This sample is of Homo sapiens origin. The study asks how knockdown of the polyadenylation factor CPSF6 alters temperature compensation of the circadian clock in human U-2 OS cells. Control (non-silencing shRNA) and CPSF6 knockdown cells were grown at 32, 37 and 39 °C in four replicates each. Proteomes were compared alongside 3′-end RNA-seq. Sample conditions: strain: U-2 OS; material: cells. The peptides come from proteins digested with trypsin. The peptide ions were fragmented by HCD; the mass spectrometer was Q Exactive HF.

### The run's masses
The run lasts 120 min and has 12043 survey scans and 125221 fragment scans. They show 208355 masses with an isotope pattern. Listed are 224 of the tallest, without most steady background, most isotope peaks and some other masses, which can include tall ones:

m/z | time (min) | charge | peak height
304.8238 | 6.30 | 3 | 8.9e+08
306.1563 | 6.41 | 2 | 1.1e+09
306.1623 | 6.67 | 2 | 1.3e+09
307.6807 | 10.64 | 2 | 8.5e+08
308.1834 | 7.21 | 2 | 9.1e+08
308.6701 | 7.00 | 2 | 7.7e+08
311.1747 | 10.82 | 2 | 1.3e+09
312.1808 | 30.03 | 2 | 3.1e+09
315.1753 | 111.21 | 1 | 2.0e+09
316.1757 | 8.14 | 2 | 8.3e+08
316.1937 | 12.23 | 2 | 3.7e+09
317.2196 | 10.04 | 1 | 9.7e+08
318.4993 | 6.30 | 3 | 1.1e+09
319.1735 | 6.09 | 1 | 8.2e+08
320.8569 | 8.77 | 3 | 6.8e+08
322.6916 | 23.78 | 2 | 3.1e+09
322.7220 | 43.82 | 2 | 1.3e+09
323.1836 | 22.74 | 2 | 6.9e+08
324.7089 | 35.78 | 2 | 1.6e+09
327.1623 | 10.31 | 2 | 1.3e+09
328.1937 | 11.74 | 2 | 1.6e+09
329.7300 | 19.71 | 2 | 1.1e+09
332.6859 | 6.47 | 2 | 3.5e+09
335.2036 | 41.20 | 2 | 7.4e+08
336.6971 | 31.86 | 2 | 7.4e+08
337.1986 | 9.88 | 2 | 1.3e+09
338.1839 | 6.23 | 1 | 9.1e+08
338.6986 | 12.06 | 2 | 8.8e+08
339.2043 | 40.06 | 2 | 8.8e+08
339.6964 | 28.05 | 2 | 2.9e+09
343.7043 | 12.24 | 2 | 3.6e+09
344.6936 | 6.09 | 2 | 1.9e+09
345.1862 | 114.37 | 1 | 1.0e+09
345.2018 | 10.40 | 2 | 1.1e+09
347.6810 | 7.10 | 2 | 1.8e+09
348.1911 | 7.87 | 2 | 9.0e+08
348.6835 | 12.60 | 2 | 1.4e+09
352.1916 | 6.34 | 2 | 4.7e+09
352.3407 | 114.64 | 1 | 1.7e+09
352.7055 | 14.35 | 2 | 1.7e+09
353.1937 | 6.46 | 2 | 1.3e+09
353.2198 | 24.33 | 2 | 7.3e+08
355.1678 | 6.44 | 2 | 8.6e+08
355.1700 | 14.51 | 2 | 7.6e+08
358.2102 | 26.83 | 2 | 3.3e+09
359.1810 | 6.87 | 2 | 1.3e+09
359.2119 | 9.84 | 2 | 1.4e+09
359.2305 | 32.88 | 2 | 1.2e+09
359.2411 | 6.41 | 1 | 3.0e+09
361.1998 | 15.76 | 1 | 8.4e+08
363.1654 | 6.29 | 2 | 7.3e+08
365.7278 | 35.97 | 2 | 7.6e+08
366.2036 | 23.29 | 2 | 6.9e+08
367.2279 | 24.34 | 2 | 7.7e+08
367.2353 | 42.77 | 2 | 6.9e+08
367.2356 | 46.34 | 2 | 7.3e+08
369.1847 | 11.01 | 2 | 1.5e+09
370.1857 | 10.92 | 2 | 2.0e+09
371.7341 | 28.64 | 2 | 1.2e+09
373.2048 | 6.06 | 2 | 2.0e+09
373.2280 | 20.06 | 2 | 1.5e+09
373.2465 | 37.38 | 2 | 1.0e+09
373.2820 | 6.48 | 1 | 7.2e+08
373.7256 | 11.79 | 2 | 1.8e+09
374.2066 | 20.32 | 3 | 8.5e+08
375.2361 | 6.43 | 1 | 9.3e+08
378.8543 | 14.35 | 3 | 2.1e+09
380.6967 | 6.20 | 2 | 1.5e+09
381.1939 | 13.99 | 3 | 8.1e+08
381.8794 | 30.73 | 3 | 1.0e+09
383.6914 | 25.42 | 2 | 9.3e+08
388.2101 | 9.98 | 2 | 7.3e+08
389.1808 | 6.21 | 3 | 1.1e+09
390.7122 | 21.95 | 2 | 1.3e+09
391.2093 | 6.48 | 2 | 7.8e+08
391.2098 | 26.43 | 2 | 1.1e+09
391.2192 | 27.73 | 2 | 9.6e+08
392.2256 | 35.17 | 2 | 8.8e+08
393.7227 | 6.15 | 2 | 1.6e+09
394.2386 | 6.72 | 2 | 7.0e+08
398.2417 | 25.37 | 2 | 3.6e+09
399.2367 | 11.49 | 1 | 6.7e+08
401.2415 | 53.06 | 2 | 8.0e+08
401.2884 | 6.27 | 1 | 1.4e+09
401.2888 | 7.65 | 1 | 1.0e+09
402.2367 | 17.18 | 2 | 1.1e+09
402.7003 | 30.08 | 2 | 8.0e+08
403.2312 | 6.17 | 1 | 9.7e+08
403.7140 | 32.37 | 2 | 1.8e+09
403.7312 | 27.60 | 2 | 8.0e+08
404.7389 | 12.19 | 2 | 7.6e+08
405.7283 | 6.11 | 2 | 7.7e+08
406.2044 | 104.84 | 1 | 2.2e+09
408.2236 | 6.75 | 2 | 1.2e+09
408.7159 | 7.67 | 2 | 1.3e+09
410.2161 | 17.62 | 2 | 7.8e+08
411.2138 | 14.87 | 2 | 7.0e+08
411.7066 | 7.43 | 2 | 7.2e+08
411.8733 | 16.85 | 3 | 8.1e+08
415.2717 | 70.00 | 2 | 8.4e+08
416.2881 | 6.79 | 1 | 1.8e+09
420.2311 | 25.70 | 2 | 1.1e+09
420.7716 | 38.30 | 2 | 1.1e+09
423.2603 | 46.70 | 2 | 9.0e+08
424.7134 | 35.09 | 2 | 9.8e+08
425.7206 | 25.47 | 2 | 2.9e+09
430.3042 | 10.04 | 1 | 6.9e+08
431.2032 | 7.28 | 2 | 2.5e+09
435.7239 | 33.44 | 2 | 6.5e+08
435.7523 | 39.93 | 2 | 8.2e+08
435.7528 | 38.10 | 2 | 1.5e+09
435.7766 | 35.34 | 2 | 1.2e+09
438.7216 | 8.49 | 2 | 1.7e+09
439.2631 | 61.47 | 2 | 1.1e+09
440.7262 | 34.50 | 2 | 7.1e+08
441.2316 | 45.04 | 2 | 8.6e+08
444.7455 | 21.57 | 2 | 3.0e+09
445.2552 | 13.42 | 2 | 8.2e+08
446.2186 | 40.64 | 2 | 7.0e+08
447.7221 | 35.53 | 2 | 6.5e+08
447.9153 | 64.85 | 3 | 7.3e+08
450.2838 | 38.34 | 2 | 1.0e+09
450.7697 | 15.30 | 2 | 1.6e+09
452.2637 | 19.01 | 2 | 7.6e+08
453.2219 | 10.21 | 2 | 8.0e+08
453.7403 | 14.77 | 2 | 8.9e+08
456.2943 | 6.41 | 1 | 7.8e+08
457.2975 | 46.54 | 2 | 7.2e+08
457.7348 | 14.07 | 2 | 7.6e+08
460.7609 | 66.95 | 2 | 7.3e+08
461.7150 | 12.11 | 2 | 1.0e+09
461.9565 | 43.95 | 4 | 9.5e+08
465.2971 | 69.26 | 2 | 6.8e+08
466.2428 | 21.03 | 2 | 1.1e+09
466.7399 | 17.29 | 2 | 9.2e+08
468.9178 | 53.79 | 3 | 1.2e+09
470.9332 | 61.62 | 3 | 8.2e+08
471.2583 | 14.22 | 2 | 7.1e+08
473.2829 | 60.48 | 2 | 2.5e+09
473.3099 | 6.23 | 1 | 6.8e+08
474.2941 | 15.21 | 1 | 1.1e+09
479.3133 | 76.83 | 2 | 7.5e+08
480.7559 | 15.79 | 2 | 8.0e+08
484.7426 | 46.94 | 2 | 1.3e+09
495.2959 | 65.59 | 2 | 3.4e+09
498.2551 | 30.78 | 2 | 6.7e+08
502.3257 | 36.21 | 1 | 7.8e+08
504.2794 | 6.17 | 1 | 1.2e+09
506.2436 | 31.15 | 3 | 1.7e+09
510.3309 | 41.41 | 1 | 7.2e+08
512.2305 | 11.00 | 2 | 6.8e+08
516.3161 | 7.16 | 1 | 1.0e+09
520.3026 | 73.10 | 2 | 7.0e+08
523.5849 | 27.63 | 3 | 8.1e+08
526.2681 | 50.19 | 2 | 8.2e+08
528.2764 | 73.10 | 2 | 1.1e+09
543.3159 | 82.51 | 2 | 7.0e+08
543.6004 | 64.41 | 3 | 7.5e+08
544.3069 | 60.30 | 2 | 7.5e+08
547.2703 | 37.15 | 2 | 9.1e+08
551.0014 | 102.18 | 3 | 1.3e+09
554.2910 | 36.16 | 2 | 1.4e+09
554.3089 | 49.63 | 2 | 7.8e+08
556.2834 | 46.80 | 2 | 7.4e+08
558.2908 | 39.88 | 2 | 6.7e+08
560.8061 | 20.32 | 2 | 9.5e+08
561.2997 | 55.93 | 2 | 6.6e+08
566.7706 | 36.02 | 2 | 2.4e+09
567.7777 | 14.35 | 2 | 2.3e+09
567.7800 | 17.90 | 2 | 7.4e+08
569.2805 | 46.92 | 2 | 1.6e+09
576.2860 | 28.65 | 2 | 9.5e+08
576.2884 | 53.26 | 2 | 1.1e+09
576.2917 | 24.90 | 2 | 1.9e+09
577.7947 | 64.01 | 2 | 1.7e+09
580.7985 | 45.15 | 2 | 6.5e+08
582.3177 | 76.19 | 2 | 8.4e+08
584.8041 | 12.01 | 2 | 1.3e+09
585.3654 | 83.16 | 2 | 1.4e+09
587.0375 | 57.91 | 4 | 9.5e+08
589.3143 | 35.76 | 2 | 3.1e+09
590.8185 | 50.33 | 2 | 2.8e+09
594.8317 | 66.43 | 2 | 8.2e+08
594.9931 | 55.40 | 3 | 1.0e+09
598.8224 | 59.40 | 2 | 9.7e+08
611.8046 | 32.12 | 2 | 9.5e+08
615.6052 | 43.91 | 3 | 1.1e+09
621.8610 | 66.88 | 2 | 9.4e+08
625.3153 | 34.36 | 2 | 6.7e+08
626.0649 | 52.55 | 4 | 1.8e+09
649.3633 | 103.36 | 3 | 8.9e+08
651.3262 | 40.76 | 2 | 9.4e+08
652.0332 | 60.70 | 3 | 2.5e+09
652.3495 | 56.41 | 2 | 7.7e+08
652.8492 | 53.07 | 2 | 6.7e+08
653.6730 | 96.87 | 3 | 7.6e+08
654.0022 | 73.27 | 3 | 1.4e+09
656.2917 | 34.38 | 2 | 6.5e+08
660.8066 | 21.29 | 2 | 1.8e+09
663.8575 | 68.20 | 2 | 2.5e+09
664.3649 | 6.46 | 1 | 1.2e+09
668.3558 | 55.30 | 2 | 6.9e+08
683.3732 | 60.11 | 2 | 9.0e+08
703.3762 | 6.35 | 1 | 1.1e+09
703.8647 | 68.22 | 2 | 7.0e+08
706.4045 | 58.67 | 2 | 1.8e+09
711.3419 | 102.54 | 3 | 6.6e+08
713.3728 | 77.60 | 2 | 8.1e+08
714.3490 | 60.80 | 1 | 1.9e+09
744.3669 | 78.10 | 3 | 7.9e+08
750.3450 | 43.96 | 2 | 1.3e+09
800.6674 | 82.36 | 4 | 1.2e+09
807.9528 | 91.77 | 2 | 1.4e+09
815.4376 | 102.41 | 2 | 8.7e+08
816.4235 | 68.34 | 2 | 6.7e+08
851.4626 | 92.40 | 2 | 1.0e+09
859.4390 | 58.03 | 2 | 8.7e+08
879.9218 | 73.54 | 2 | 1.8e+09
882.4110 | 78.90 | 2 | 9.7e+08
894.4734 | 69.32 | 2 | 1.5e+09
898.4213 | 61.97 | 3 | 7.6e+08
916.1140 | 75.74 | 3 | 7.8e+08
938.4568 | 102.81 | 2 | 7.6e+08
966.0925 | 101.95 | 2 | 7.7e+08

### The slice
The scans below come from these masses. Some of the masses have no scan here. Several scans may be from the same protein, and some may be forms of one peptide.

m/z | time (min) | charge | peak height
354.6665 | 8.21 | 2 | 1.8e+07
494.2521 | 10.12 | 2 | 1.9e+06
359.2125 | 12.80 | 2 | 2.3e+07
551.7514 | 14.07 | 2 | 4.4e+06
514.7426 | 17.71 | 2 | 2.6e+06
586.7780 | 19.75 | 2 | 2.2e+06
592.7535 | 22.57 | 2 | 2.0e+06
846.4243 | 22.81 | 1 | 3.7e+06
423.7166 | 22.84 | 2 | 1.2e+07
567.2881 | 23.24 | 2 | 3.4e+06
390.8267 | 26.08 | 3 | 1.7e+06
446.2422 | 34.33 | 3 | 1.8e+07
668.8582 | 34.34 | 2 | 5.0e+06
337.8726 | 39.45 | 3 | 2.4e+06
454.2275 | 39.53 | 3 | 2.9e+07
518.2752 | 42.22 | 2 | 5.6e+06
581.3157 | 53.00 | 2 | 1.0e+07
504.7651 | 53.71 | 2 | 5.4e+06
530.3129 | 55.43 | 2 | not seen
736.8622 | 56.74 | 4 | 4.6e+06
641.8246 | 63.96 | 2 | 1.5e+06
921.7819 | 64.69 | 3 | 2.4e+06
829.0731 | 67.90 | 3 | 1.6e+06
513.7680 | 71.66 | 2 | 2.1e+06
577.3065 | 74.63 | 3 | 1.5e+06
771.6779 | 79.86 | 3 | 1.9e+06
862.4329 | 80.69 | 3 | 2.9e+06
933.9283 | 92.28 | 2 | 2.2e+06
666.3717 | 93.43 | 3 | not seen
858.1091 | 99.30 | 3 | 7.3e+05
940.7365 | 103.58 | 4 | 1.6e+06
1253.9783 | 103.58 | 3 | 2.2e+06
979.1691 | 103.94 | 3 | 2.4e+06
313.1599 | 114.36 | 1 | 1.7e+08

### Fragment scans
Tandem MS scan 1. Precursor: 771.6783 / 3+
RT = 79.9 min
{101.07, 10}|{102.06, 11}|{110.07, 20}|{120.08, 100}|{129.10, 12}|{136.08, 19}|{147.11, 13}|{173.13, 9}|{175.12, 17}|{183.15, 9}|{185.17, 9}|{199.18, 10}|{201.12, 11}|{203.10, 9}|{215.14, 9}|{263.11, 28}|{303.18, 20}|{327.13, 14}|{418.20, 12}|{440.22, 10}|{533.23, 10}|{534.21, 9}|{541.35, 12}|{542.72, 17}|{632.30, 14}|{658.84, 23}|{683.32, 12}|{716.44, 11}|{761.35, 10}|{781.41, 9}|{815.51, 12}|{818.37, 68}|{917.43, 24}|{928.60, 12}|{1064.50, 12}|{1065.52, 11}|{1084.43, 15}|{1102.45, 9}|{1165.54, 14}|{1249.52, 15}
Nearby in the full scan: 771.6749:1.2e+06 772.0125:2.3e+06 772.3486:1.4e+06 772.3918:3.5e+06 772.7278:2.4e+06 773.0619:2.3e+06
Annotated peaks:
* 175.12 = y1
* 303.18 = y3
* 418.20 = y4
* 533.23 = y5
* 632.30 = y6
* 761.35 = y7
* 818.37 = y8
* 917.43 = y9
* 1064.50 = y10
* 1102.45 = b10
* 1249.52 = b11
* 1084.43 = b10-18
* 542.72 = b10-18^2
* 102.06 = imm(E)
* 110.07 = imm(H)
* 120.08 = imm(F)
* 136.08 = imm(Y)
Candidates:
1. N(+0.98)GYHGDLNETFFVGEVDDGAR 0.85
2. NGYHGDLN(+0.98)ETFFVGEVDDGAR 0.05
Protein: Methionine aminopeptidase 1 (METAP1, P53582)

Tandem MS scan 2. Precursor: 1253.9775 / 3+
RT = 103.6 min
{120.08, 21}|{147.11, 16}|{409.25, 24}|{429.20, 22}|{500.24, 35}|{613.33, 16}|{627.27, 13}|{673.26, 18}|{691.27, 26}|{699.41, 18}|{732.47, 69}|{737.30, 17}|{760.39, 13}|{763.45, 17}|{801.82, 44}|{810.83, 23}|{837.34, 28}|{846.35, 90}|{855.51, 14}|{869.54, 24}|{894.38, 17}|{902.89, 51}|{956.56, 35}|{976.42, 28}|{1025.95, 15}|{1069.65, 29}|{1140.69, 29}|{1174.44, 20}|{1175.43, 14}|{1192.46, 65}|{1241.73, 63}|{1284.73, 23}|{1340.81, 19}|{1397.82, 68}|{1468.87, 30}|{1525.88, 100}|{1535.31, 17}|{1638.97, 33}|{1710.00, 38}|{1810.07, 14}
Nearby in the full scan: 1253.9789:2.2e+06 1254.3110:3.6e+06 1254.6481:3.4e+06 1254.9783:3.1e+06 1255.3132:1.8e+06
Annotated peaks:
* 147.11 = y1
* 409.25 = y3
* 732.47 = y6
* 869.54 = y7
* 956.56 = y8
* 1069.65 = y9
* 1140.69 = y10
* 1241.73 = y11
* 1340.81 = y12
* 1397.82 = y13
* 699.41 = y13^2
* 1468.87 = y14
* 1525.88 = y15
* 763.45 = y15^2
* 1638.97 = y16
* 1710.00 = y17
* 855.51 = y17^2
* 1284.73 = y25^2
* 691.27 = b8
* 1192.46 = b14
* 627.27 = b8-64
* 673.26 = b8-18
* 1174.44 = b14-18
* 1175.43 = b14-17
* 429.20 = PTTE internal
* 500.24 = PTTEA internal
* 613.33 = PTTEAL internal
* 120.08 = imm(F)
Candidates:
1. M(+15.99)DGGSGGLGSGDNAPTTEALFVALGAGVTALSHPLLYVK 0.90
Protein: Mitochondrial carrier homolog 1 (MTCH1, Q9NZJ7)

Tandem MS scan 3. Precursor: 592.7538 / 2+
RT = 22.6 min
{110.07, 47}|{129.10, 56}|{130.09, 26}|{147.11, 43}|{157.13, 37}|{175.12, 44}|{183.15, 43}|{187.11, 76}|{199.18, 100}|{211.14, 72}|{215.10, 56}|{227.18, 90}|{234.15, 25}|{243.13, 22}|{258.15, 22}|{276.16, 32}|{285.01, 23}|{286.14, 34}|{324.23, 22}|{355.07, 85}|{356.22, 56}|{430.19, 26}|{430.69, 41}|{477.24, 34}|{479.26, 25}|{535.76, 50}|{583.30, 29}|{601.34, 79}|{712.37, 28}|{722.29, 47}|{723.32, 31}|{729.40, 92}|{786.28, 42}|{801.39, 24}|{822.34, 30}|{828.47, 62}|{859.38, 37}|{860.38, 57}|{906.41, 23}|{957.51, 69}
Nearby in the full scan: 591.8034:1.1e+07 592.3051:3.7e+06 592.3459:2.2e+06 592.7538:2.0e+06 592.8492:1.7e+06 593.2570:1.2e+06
Annotated peaks:
* 175.12 = y1
* 786.28 = y6
* 215.10 = b2
* 286.14 = b3
* 187.11 = a2
* 258.15 = a3
Candidates:
1. DVAIDM(+15.99)M(+15.99)DSR 0.90
Protein: Syntaxin-5 (STX5, Q13190)
Likely also present: LLEVQGSRPGK/2 at m/z 592.35, with y1 147.11, b2 227.18, b3 356.22, y6 601.34, y7 729.40, y8 828.47, y9 957.51

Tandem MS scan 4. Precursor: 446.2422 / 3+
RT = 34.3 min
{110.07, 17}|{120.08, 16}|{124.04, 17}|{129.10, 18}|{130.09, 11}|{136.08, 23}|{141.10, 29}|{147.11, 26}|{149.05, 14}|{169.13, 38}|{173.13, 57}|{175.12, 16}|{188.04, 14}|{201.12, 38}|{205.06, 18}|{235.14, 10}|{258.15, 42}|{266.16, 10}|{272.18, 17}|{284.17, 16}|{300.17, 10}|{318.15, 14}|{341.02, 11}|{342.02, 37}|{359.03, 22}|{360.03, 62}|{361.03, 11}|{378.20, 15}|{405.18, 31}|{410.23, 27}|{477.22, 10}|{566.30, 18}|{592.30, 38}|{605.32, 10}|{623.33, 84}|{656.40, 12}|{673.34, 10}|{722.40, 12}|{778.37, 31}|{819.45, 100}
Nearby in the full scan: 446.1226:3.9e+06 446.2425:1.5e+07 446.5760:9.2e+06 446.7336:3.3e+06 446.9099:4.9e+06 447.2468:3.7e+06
Annotated peaks:
* 147.11 = y1
* 284.17 = y2
* 566.30 = y5
* 623.33 = y6
* 722.40 = y7
* 819.45 = y8
* 410.23 = y8^2
* 201.12 = b2
* 129.10 = y1-18
* 130.09 = y1-17
* 266.16 = y2-18
* 173.13 = a2
* 205.06 = GM(+15.99) internal
* 258.15 = SLG internal
* 318.15 = LGM(+15.99) internal
* 405.18 = SLGM(+15.99) internal
* 110.07 = imm(H)
Candidates:
1. ISLGM(+15.99)PVGPNAHK 0.99
Protein: Splicing factor 3B subunit 2 (SF3B2, Q13435)

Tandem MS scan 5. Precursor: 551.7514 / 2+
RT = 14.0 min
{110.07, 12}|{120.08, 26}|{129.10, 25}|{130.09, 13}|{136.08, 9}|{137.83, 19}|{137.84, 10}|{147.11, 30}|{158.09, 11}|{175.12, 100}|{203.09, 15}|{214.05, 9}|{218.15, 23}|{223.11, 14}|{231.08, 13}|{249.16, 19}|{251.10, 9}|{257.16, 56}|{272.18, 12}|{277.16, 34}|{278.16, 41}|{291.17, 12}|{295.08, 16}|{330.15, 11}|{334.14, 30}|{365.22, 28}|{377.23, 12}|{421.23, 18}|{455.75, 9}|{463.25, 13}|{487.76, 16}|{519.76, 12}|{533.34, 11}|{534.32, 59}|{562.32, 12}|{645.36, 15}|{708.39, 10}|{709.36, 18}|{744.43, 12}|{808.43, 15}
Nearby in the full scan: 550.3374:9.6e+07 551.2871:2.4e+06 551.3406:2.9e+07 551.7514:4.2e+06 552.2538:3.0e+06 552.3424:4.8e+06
Annotated peaks:
* 147.11 = y1
* 291.17 = y3
* 463.25 = y5
* 562.32 = y6
* 709.36 = y7
* 808.43 = y8
* 295.08 = b2
* 129.10 = y1-18
* 130.09 = y1-17
* 645.36 = y7-64
* 744.43 = y8-64
Candidates:
1. MM(+31.99)VM(+15.99)VTASGK 0.55
2. M(+31.99)MVM(+15.99)VTASGK 0.35
Protein: ER membrane protein complex subunit 1 (EMC1, Q8N766)

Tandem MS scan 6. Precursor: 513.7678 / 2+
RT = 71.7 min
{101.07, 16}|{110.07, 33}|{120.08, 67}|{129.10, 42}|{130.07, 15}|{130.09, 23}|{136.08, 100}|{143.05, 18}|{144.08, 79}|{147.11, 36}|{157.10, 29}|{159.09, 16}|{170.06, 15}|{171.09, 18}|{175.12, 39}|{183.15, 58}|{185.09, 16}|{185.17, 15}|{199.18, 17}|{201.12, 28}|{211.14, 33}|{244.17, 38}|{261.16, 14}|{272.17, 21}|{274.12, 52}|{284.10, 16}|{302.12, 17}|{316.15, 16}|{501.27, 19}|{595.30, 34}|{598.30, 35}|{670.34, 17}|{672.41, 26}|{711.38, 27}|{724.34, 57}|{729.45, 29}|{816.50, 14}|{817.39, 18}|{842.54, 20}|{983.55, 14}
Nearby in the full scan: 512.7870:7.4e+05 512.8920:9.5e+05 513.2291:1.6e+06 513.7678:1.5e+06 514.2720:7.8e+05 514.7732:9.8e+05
Annotated peaks:
* 147.11 = y1
* 711.38 = y6
* 316.15 = b3
* 129.10 = y1-18
* 130.09 = y1-17
* 101.07 = imm(Q)
* 110.07 = imm(H)
Candidates:
1. DSLHAEVQK 0.45
2. anything else 0.55
Protein: Nuclear receptor ROR-gamma (RORC, P51449), if the peptide is right

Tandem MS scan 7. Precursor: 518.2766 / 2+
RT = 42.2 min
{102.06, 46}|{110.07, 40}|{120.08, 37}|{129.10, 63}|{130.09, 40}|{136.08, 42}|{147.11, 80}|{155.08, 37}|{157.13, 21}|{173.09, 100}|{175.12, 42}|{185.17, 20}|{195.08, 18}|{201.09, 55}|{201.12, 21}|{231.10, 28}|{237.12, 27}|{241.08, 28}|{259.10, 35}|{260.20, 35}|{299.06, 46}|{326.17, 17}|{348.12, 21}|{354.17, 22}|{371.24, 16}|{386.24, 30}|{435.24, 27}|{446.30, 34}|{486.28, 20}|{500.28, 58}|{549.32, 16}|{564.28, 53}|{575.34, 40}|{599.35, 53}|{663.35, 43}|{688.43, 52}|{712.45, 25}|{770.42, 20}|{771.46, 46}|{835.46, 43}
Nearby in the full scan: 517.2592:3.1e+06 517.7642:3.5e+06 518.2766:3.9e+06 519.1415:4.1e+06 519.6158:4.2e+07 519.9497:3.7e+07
Annotated peaks:
* 147.11 = y1
* 260.20 = y2
* 446.30 = y4
* 575.34 = y5
* 688.43 = y6
* 835.46 = y7
* 201.09 = b2
* 348.12 = b3
* 129.10 = y1-18
* 130.09 = y1-17
* 771.46 = y7-64
* 173.09 = a2
* 486.28 = prec-64^2
* 102.06 = imm(E)
Candidates:
1. AEM(+15.99)LESVIK 0.99
Protein: Melanoma-associated antigen 1 (MAGEA1, P43355) (or a close relative)

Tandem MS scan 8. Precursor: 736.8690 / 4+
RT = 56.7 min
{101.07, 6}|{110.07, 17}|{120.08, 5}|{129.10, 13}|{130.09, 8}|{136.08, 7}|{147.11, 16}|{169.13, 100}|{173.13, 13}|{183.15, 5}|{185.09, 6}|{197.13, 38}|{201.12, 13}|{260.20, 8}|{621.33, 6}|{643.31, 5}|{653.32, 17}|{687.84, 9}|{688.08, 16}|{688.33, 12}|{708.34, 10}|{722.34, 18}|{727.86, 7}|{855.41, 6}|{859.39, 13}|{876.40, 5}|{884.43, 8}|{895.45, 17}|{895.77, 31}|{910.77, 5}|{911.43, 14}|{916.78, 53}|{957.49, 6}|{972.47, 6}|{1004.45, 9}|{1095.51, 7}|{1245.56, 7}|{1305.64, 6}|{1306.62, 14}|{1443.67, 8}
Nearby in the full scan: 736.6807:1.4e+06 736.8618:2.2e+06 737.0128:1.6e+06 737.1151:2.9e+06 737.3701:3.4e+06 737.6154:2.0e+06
Annotated peaks:
* 147.11 = y1
* 260.20 = y2
* 1095.51 = y10
* 1305.64 = y12
* 653.32 = y12^2
* 855.41 = y22^3
* 884.43 = y23^3
* 916.78 = y24^3
* 687.84 = y24^4
* 197.13 = b2
* 129.10 = y1-18
* 130.09 = y1-17
* 621.33 = y12-64^2
* 169.13 = a2
* 185.09 = PS internal
* 101.07 = imm(Q)
* 110.07 = imm(H)
* 136.08 = imm(Y)
* 688.08 = y24^4 13C
* 688.33 = y24^4 13C2
Candidates:
1. PVPSYIQRPDYADHPLGM(+15.99)SESEQALK 0.90
Protein: Methionine aminopeptidase 1 (METAP1, P53582)

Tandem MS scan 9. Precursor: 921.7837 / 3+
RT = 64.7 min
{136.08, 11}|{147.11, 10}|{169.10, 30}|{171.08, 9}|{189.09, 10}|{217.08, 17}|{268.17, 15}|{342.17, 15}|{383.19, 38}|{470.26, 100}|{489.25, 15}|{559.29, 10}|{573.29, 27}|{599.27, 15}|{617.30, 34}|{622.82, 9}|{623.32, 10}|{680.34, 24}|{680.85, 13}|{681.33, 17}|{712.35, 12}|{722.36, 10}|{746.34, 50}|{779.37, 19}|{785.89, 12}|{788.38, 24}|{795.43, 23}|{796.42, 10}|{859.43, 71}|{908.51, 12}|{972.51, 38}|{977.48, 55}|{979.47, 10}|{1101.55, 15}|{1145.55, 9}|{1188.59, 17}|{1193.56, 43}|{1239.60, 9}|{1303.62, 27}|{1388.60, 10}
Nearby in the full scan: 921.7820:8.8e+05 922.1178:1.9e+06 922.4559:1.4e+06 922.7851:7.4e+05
Annotated peaks:
* 147.11 = y1
* 470.26 = y4
* 617.30 = y5
* 746.34 = y6
* 859.43 = y7
* 972.51 = y8
* 1101.55 = y9
* 1188.59 = y10
* 1303.62 = y11
* 785.89 = y14^2
* 217.08 = b2
* 1193.56 = b12
* 681.33 = b14^2
* 788.38 = b16^2
* 795.43 = y7-64
* 722.36 = b15-17^2
* 779.37 = b16-18^2
* 189.09 = a2
* 169.10 = PA internal
* 268.17 = GLP internal
* 383.19 = PAVD internal
* 599.27 = PAVDSE internal
Candidates:
1. TDPGTATNHQGLPAVDSEILEM(+15.99)PPEK 0.90
Protein: UBX domain-containing protein 7 (UBXN7, O94888)

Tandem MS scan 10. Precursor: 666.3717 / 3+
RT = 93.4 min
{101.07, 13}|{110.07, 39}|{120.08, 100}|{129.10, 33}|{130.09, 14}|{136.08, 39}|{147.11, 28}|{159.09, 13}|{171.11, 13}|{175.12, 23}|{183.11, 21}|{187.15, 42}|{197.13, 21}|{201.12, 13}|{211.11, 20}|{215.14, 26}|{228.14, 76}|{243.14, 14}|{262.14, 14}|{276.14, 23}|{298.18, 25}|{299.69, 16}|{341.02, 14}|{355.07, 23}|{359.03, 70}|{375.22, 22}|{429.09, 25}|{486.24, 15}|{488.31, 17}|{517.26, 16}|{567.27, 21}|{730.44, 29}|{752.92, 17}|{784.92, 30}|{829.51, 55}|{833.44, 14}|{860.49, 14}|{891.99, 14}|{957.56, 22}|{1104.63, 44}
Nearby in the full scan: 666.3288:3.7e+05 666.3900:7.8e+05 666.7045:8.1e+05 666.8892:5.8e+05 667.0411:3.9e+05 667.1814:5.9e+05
Annotated peaks:
* 147.11 = y1
* 784.92 = y13^2
* 891.99 = y15^2
* 215.14 = b2
* 129.10 = y1-18
* 130.09 = y1-17
* 752.92 = y13-64^2
* 197.13 = b2-18
* 298.18 = b3-18
* 187.15 = a2
* 110.07 = imm(H)
* 120.08 = imm(F)
Candidates:
1. LTTLADLFRPPIDLM(+15.99)HK 0.60
2. anything else 0.40
Protein: UBX domain-containing protein 7 (UBXN7, O94888), if the peptide is right

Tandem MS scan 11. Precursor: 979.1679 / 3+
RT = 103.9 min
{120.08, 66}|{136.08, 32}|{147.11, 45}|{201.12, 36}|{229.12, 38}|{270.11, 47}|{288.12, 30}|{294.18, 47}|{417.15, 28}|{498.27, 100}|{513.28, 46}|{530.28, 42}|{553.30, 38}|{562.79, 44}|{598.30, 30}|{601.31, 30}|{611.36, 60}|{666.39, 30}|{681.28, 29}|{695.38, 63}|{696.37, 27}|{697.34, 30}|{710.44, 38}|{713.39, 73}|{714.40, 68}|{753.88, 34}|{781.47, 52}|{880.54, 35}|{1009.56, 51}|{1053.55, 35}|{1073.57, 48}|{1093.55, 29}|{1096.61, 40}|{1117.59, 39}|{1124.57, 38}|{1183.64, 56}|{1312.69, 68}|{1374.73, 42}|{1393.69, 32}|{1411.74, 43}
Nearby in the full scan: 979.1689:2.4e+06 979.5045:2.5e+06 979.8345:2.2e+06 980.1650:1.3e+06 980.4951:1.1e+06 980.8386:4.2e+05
Annotated peaks:
* 147.11 = y1
* 530.28 = y4
* 601.31 = y5
* 714.40 = y6
* 1117.59 = y9
* 1374.73 = y12
* 1073.57 = y19^2
* 288.12 = b3
* 270.11 = b3-18
* 417.15 = b4-18
* 120.08 = imm(F)
Candidates:
1. ADTM(+15.99)QNIESTIVELGSIFQQLAHM(+15.99)VK 0.90
Protein: Syntaxin-5 (STX5, Q13190)
Likely also present: TGPAATTLPDGAAAESLVESSEVAVIGFFK/3 at m/z 979.17, with y2 294.18, y4 498.27, y5 611.36, b8 713.39, y7 781.47, y8 880.54, y10 1096.61, b13 1124.57, y11 1183.64, y12 1312.69

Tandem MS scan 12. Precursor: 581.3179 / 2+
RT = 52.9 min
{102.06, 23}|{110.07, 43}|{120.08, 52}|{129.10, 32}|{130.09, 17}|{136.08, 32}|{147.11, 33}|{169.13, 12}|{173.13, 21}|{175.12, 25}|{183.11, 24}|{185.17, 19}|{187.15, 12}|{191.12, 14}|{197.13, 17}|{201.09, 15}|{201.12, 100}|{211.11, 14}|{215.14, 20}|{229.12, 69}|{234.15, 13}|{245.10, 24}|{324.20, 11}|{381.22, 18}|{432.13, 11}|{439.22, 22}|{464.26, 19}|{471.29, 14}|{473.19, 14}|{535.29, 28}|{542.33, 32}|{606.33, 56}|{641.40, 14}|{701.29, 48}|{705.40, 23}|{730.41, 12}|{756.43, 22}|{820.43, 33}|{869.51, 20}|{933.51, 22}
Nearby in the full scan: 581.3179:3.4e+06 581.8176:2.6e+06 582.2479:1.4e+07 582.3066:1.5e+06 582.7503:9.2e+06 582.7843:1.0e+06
Annotated peaks:
* 147.11 = y1
* 464.26 = y4
* 535.29 = y5
* 606.33 = y6
* 705.40 = y7
* 820.43 = y8
* 933.51 = y9
* 229.12 = b2
* 129.10 = y1-18
* 130.09 = y1-17
* 471.29 = y5-64
* 542.33 = y6-64
* 641.40 = y7-64
* 756.43 = y8-64
* 869.51 = y9-64
* 211.11 = b2-18
* 324.20 = b3-18
* 439.22 = b4-18
* 102.06 = a1
* 201.12 = a2
Candidates:
1. EVLDVAAGM(+15.99)IK 0.99
Protein: Methionine aminopeptidase 1 (METAP1, P53582)

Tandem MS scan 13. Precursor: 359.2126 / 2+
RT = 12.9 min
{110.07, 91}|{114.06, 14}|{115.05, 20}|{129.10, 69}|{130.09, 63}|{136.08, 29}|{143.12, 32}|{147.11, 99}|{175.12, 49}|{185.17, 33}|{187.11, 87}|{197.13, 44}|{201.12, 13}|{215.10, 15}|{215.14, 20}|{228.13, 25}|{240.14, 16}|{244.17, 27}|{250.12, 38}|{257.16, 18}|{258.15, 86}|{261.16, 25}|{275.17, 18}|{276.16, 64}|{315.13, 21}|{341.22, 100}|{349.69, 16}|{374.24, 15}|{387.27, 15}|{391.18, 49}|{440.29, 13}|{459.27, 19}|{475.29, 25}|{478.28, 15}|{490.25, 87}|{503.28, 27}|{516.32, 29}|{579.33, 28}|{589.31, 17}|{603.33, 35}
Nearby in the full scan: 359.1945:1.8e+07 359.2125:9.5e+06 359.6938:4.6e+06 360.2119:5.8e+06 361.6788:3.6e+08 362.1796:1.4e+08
Annotated peaks: none made
Candidates: unassigned

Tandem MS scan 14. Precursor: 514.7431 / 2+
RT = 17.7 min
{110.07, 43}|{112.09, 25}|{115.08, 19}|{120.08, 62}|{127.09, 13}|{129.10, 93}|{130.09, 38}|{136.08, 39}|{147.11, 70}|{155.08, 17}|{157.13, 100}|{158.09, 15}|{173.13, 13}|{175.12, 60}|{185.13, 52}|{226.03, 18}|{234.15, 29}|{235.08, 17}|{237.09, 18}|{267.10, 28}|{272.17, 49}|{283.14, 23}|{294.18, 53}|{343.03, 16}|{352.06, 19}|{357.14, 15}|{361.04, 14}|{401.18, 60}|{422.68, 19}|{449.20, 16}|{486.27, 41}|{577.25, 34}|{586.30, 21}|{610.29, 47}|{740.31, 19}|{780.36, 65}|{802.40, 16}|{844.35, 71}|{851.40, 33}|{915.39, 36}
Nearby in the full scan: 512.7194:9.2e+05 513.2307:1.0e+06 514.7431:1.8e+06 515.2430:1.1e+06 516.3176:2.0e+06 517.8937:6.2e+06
Annotated peaks:
* 147.11 = y1
* 294.18 = y2
* 610.29 = y5
* 844.35 = y7
* 422.68 = y7^2
* 915.39 = y8
* 185.13 = b2
* 129.10 = y1-18
* 130.09 = y1-17
* 780.36 = y7-64
* 851.40 = y8-64
* 449.20 = y8-18^2
* 157.13 = a2
* 235.08 = SM(+15.99) internal
* 120.08 = imm(F)
Candidates:
1. LASM(+15.99)SNDFK 0.99
Protein: Syntaxin-5 (STX5, Q13190)

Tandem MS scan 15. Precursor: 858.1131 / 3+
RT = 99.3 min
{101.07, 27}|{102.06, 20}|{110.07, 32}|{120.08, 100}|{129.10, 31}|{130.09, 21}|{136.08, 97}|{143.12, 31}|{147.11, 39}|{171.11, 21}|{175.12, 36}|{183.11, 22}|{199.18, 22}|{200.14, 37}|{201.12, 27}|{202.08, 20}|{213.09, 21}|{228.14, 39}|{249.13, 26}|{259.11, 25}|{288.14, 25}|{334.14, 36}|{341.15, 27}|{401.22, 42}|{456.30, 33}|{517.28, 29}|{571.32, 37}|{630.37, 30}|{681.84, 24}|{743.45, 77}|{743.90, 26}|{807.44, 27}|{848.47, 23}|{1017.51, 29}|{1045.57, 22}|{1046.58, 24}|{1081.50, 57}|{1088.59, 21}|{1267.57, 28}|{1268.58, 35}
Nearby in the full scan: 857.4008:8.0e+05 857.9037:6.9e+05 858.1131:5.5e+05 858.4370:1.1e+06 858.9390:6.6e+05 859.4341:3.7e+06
Annotated peaks:
* 175.12 = y1
* 517.28 = y4
* 630.37 = y5
* 743.45 = y6
* 228.14 = b2
* 101.07 = a1
* 200.14 = a2
* 102.06 = imm(E)
* 120.08 = imm(F)
* 136.08 = imm(Y)
Candidates:
1. QVFVSYNLQNTDSNFALLVENR picked at isotope +1 0.50
2. anything else 0.50
Protein: Proteasome assembly chaperone 4 (PSMG4, Q5JS54), if the peptide is right

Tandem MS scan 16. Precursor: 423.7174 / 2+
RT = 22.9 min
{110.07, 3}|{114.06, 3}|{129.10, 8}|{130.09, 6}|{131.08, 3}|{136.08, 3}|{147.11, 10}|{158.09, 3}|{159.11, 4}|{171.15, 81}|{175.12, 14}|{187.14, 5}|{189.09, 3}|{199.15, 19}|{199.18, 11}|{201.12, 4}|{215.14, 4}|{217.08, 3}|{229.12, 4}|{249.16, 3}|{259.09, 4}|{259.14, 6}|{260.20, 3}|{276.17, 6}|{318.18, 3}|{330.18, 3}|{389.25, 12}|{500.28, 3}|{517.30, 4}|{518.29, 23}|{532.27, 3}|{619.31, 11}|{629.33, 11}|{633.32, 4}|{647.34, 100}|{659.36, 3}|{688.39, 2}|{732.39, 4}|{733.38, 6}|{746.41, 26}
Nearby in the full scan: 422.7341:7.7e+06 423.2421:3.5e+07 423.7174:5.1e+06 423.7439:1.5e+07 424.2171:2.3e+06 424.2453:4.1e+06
Annotated peaks:
* 147.11 = y1
* 517.30 = y4
* 733.38 = y6
* 114.06 = b1
* 129.10 = y1-18
* 130.09 = y1-17
Candidates:
1. (+42.01)-ASEELQK 0.90
Protein: Calcyclin-binding protein (CACYBP, Q9HB71)

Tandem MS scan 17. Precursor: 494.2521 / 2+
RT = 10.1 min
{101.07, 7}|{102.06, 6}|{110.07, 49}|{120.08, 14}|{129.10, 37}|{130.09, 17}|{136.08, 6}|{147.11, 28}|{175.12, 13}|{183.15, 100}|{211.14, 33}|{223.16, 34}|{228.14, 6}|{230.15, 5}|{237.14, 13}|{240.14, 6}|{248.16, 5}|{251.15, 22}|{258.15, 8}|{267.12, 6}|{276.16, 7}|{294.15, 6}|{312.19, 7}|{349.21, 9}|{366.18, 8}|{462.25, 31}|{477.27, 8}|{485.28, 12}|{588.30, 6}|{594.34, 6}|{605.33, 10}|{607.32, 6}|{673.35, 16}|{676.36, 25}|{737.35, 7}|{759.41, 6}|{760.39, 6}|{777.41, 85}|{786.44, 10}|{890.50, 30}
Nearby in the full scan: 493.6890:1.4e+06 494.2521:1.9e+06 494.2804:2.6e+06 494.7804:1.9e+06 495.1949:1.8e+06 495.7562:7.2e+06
Annotated peaks:
* 147.11 = y1
* 294.15 = y2
* 737.35 = y6
* 251.15 = b2
* 607.32 = b5
* 129.10 = y1-18
* 130.09 = y1-17
* 230.15 = y2-64
* 673.35 = y6-64
* 786.44 = y7-64
* 223.16 = a2
* 462.25 = prec-64^2
* 102.06 = imm(E)
* 110.07 = imm(H)
Candidates:
1. HINELSM(+15.99)K 0.99
Protein: TBC1 domain family member 15 (TBC1D15, Q8TC07)

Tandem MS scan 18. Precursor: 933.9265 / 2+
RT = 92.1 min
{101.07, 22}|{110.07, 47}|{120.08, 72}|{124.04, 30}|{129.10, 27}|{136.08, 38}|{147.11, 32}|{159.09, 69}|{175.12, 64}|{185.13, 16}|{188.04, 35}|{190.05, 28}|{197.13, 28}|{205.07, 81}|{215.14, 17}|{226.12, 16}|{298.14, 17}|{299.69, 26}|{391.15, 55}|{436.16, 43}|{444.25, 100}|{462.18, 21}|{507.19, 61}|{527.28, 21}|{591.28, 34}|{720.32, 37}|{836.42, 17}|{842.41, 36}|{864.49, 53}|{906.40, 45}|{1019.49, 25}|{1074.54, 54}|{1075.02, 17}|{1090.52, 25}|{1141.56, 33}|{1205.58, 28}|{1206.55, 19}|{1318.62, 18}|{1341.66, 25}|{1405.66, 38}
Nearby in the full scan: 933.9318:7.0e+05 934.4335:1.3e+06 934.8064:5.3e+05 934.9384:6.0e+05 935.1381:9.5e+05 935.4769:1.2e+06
Annotated peaks:
* 147.11 = y1
* 444.25 = y4
* 591.28 = y5
* 720.32 = y6
* 906.40 = y7
* 1019.49 = y8
* 1090.52 = y9
* 1318.62 = y11
* 1405.66 = y12
* 205.07 = b2
* 391.15 = b3
* 462.18 = b4
* 129.10 = y1-18
* 527.28 = y5-64
* 842.41 = y7-64
* 1141.56 = y10-64
* 298.14 = PAE internal
* 159.09 = imm(W)
Candidates:
1. GM(+15.99)WASLDALWEM(+15.99)PAEK 0.99
Protein: CAAX prenyl protease 1 homolog (ZMPSTE24, O75844)

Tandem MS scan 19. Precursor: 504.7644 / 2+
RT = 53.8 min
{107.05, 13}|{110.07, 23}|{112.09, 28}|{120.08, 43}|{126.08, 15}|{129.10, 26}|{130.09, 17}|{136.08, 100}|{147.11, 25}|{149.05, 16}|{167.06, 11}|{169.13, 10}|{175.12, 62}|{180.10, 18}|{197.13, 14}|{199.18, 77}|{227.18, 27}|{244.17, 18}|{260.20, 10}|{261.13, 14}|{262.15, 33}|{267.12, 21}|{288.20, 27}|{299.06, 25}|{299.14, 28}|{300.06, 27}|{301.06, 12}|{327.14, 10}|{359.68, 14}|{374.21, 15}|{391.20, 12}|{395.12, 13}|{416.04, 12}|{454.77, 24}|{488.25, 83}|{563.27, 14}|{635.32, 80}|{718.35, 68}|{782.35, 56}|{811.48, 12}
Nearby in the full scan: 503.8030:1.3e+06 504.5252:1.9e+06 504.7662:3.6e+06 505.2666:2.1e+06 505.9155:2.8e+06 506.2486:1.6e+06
Annotated peaks:
* 175.12 = y1
* 262.15 = y2
* 391.20 = y3
* 488.25 = y4
* 635.32 = y5
* 782.35 = y6
* 227.18 = b2
* 374.21 = b3
* 718.35 = y6-64
* 199.18 = a2
* 261.13 = LM(+15.99) internal
* 112.09 = imm(R-17)
* 120.08 = imm(F)
Candidates:
1. LLM(+15.99)FPESR 0.99
Protein: Exocyst complex component 8 (EXOC8, Q8IYI6)

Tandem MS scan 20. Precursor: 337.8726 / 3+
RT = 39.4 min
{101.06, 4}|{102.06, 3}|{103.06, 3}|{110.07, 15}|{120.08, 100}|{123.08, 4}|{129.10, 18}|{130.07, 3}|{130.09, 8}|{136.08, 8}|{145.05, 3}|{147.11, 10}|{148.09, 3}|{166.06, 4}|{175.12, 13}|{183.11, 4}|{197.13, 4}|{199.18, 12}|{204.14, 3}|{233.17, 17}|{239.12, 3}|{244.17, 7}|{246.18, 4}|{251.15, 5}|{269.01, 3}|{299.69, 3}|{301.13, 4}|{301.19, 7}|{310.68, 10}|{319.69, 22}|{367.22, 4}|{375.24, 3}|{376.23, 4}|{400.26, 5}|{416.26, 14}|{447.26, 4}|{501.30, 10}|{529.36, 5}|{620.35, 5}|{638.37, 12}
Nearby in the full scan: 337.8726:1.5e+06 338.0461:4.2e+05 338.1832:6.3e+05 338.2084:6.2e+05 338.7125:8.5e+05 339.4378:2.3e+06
Annotated peaks:
* 147.11 = y1
* 244.17 = y2
* 301.19 = y3
* 400.26 = y4
* 501.30 = y5
* 638.37 = y6
* 319.69 = y6^2
* 376.23 = y7^2
* 129.10 = y1-18
* 130.09 = y1-17
* 620.35 = y6-18
* 310.68 = y6-18^2
* 367.22 = y7-18^2
* 233.17 = a2
* 239.12 = HT internal
* 251.15 = IH internal
* 110.07 = imm(H)
* 120.08 = imm(F)
Candidates:
1. FIIHTVGPK 0.99
Protein: Ganglioside-induced differentiation-associated protein 2 (GDAP2, Q9NXN4)

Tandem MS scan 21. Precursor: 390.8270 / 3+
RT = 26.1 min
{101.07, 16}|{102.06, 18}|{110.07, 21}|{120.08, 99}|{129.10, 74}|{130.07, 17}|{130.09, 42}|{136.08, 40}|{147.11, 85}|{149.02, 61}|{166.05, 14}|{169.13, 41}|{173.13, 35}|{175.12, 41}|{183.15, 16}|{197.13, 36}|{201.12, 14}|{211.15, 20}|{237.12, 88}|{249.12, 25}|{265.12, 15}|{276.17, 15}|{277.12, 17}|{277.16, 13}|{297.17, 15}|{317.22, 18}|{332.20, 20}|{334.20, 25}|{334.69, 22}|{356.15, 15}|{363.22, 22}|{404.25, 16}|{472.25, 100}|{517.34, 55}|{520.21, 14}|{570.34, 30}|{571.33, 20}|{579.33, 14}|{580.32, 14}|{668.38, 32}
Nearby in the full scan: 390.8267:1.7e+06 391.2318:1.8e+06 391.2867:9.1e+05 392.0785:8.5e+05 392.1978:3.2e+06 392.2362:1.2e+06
Annotated peaks: none made
Candidates: none found

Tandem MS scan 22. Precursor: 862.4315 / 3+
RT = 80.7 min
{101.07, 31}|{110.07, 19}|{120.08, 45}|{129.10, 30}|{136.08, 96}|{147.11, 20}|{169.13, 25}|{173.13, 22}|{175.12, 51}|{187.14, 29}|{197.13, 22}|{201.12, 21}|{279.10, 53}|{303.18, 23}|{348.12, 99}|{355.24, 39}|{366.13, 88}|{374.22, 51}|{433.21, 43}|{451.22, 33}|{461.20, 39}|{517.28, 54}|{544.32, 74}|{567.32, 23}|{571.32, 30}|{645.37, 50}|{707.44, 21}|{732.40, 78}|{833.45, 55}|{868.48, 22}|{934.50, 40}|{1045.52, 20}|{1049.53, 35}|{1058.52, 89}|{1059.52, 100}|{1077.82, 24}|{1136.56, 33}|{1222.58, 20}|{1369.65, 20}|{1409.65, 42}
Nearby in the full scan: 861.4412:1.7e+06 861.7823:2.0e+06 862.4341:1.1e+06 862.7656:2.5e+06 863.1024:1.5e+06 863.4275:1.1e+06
Annotated peaks:
* 175.12 = y1
* 303.18 = y2
* 374.22 = y3
* 544.32 = y5
* 645.37 = y6
* 732.40 = y7
* 833.45 = y8
* 934.50 = y9
* 1049.53 = y10
* 1136.56 = y11
* 1409.65 = y14
* 279.10 = b2
* 366.13 = b3
* 348.12 = b3-18
* 461.20 = b4-18
* 1045.52 = b10-18
* 169.13 = PV-28 internal
* 173.13 = SI-28 internal
* 197.13 = PV internal
* 201.12 = SI internal
* 101.07 = imm(Q)
* 136.08 = imm(Y)
Candidates:
1. YDSIPVSTSLLGDTSDTTSTGLAQR 0.99
Protein: Proteasome assembly chaperone 4 (PSMG4, Q5JS54)

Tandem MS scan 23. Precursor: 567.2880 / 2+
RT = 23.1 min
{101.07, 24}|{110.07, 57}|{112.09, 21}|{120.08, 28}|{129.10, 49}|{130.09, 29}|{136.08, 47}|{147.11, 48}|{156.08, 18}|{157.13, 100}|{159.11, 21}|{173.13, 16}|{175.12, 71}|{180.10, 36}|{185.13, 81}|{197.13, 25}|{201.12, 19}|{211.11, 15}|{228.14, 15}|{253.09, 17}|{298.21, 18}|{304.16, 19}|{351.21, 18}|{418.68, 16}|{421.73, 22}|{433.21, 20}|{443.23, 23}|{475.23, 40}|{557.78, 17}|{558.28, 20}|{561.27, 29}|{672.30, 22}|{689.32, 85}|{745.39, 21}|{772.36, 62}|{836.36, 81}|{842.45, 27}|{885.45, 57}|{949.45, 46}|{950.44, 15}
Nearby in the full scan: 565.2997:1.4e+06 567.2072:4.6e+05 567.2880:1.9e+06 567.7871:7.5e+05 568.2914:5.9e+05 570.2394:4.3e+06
Annotated peaks:
* 175.12 = y1
* 304.16 = y2
* 433.21 = y3
* 561.27 = y4
* 689.32 = y5
* 836.36 = y6
* 418.68 = y6^2
* 949.45 = y7
* 475.23 = y7^2
* 185.13 = b2
* 298.21 = b3
* 672.30 = y5-17
* 772.36 = y6-64
* 885.45 = y7-64
* 443.23 = y7-64^2
* 157.13 = a2
* 558.28 = prec-18^2
* 101.07 = imm(Q)
* 112.09 = imm(R-17)
Candidates:
1. ALLM(+15.99)QQEER 0.99
Protein: Splicing factor 3B subunit 2 (SF3B2, Q13435)

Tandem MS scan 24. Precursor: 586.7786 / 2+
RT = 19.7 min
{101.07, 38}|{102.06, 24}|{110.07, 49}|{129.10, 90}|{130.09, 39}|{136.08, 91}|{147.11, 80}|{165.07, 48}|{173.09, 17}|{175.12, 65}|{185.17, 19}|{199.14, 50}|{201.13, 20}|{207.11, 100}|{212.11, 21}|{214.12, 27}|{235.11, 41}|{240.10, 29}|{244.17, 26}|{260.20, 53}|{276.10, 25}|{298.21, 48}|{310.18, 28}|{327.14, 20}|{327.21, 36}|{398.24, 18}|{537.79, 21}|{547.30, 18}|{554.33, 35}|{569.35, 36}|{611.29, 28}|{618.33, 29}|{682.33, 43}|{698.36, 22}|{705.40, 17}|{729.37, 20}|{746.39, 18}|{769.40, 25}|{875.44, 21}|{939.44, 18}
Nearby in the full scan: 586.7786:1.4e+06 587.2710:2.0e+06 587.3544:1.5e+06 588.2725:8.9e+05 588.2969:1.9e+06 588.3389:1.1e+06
Annotated peaks:
* 147.11 = y1
* 310.18 = y2
* 698.36 = y6
* 769.40 = y7
* 276.10 = b2
* 129.10 = y1-18
* 130.09 = y1-17
* 705.40 = y7-64
* 212.11 = b2-64
* 101.07 = imm(Q)
* 136.08 = imm(Y)
Candidates:
1. M(+15.99)QQAGM(+15.99)ALYK 0.99
Protein: N-alpha-acetyltransferase 25, NatB auxiliary subunit (NAA25, Q14CX7)

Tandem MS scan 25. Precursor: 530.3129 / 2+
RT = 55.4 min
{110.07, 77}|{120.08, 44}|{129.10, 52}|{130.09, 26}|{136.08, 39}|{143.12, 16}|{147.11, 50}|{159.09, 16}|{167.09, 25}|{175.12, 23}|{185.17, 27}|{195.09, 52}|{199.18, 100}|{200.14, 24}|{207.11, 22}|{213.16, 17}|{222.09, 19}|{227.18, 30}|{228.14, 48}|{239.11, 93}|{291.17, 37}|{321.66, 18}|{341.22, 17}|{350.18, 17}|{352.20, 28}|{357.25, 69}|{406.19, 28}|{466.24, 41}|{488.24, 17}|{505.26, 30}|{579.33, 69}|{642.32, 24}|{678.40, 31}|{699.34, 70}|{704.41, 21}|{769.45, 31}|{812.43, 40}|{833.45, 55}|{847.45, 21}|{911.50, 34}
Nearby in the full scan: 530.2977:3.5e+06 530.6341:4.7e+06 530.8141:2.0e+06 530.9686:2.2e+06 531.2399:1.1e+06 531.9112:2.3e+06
Annotated peaks:
* 147.11 = y1
* 357.25 = y3
* 704.41 = y6
* 833.45 = y7
* 227.18 = b2
* 129.10 = y1-18
* 130.09 = y1-17
* 769.45 = y7-64
* 199.18 = a2
Candidates:
1. LLESM(+15.99)IPIK 0.99
Protein: Protein YIPF3 (YIPF3, Q9GZM5)

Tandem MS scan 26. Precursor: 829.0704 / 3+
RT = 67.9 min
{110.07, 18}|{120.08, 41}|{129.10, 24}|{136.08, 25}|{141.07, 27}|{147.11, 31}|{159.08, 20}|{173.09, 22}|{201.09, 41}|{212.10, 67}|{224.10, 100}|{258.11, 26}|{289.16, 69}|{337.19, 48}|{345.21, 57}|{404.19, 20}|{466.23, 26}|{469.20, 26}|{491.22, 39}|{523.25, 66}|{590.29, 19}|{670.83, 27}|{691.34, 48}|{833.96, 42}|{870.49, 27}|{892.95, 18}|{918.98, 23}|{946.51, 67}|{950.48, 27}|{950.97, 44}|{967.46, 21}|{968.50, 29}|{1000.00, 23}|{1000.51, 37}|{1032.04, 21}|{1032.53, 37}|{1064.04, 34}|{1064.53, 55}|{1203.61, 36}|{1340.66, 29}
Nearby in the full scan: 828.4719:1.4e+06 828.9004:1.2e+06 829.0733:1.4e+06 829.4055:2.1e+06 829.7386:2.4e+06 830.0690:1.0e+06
Annotated peaks:
* 289.16 = y3
* 404.19 = y4
* 491.22 = y5
* 590.29 = y6
* 691.34 = y7
* 1203.61 = y12
* 1340.66 = y13
* 670.83 = y13^2
* 892.95 = y17^2
* 950.48 = y18^2
* 1000.00 = y19^2
* 1064.04 = y21^2
* 159.08 = b2
* 1000.51 = y10-18
* 1032.04 = y21-64^2
* 141.07 = b2-18
* 212.10 = b3-18
* 469.20 = b6-18
* 173.09 = TA internal
* 201.09 = AE internal
* 258.11 = AEG internal
* 110.07 = imm(H)
* 1032.53 = y21-64^2 13C
* 1064.53 = y21^2 13C
Candidates:
1. GTAEGAVDAM(+15.99)LLHGQDVITVSN(+0.98)GGR 0.99
Protein: ER membrane protein complex subunit 1 (EMC1, Q8N766)

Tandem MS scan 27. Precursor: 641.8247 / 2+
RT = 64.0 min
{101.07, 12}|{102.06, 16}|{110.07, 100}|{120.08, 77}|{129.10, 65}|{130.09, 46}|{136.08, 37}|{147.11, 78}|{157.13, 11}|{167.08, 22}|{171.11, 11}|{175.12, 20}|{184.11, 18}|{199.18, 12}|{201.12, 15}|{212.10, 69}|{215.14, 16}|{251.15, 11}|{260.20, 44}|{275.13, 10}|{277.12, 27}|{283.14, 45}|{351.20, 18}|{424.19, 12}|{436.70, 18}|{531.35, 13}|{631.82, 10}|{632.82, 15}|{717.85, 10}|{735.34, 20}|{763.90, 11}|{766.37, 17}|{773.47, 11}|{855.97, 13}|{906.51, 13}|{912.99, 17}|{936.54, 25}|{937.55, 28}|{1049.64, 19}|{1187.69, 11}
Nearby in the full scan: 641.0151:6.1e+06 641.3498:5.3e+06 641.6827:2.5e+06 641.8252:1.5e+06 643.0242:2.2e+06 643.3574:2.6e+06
Annotated peaks:
* 147.11 = y1
* 260.20 = y2
* 906.51 = y8
* 129.10 = y1-18
* 130.09 = y1-17
* 212.10 = b2-18
* 101.07 = a1
* 632.82 = prec-18^2
* 102.06 = imm(E)
* 120.08 = imm(F)
Candidates:
1. QTM(+15.99)GFLEEALK 0.90
Protein: Exocyst complex component 8 (EXOC8, Q8IYI6)

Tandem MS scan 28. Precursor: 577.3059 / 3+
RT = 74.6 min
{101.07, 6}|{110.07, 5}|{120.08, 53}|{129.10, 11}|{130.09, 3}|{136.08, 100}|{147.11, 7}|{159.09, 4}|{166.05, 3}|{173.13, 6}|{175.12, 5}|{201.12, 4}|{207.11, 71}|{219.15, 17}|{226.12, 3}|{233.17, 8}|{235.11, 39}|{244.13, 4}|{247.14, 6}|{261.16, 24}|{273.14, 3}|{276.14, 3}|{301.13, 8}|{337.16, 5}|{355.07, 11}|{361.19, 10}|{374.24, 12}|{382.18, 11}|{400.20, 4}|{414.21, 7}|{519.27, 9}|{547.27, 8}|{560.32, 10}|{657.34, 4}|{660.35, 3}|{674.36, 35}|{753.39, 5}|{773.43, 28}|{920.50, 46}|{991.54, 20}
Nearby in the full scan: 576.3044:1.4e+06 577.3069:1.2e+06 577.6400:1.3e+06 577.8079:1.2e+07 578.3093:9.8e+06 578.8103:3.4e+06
Annotated peaks:
* 147.11 = y1
* 519.27 = y5
* 753.39 = y7
* 261.16 = b2
* 129.10 = y1-18
* 130.09 = y1-17
* 233.17 = a2
* 101.07 = imm(Q)
* 110.07 = imm(H)
* 120.08 = imm(F)
Candidates:
1. LFQFLQAEPHN(+0.98)SLGK 0.40
2. anything else 0.60
Protein: Enhancer of mRNA-decapping protein 4 (EDC4, Q6P2E9), if the peptide is right

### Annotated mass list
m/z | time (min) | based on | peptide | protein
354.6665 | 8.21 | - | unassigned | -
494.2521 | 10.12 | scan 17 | HINELSM(+15.99)K | TBC1D15
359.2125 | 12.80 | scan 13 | unassigned | -
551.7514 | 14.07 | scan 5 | MM(+31.99)VM(+15.99)VTASGK (site uncertain) | EMC1
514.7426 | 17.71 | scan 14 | LASM(+15.99)SNDFK | STX5
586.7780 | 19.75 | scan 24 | M(+15.99)QQAGM(+15.99)ALYK | NAA25
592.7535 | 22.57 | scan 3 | DVAIDM(+15.99)M(+15.99)DSR | STX5
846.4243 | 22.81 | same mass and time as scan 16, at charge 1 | (+42.01)-ASEELQK | CACYBP
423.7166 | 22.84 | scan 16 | (+42.01)-ASEELQK | CACYBP
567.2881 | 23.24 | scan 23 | ALLM(+15.99)QQEER | SF3B2
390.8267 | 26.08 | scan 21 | unassigned | -
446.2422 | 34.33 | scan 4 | ISLGM(+15.99)PVGPNAHK | SF3B2
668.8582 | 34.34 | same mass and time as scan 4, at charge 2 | ISLGM(+15.99)PVGPNAHK | SF3B2
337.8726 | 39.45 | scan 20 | FIIHTVGPK | GDAP2
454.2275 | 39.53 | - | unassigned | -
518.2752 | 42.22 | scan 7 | AEM(+15.99)LESVIK | MAGEA1 (or a close relative)
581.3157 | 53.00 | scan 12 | EVLDVAAGM(+15.99)IK | METAP1
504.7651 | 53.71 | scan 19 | LLM(+15.99)FPESR | EXOC8
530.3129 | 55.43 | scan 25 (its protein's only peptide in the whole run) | LLESM(+15.99)IPIK | YIPF3 (rests on one peptide)
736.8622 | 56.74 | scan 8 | PVPSYIQRPDYADHPLGM(+15.99)SESEQALK | METAP1
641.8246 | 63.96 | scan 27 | QTM(+15.99)GFLEEALK | EXOC8
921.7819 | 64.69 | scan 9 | TDPGTATNHQGLPAVDSEILEM(+15.99)PPEK | UBXN7
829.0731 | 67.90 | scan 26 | GTAEGAVDAM(+15.99)LLHGQDVITVSN(+0.98)GGR | EMC1
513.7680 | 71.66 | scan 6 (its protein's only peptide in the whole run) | DSLHAEVQK (only a guess) | RORC, if the peptide is right (rests on one peptide)
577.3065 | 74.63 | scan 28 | LFQFLQAEPHN(+0.98)SLGK (only a guess) | EDC4, if the peptide is right
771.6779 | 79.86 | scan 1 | N(+0.98)GYHGDLNETFFVGEVDDGAR (site uncertain) | METAP1
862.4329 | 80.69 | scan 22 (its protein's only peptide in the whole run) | YDSIPVSTSLLGDTSDTTSTGLAQR | PSMG4 (rests on one peptide)
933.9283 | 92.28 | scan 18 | GM(+15.99)WASLDALWEM(+15.99)PAEK | ZMPSTE24
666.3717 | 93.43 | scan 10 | LTTLADLFRPPIDLM(+15.99)HK (uncertain) | UBXN7, if the peptide is right
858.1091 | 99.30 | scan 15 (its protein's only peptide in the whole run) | QVFVSYNLQNTDSNFALLVENR picked at isotope +1 (uncertain) | PSMG4, if the peptide is right (rests on one peptide)
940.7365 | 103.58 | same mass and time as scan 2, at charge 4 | M(+15.99)DGGSGGLGSGDNAPTTEALFVALGAGVTALSHPLLYVK | MTCH1
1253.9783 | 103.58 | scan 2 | M(+15.99)DGGSGGLGSGDNAPTTEALFVALGAGVTALSHPLLYVK | MTCH1
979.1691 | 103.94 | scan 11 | ADTM(+15.99)QNIESTIVELGSIFQQLAHM(+15.99)VK | STX5
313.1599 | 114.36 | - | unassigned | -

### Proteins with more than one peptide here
- Scans 1, 8 and 12: 3 peptides of Methionine aminopeptidase 1 (METAP1, P53582). These scans cover residues 98-123, 148-158 and 226-246 of its 386 residues.
- Scans 3, 11 and 14: 3 peptides of Syntaxin-5 (STX5, Q13190). These scans cover residues 183-191, 242-251 and 270-295 of its 355 residues.
- Scans 4 and 23: 2 peptides of Splicing factor 3B subunit 2 (SF3B2, Q13435). These scans cover residues 155-163 and 615-627 of its 895 residues.
- Scans 5 and 26: 2 peptides of ER membrane protein complex subunit 1 (EMC1, Q8N766). These scans cover residues 81-105 and 535-544 of its 993 residues.
- Scans 19 and 27: 2 peptides of Exocyst complex component 8 (EXOC8, Q8IYI6). These scans cover residues 253-260 and 623-633 of its 725 residues.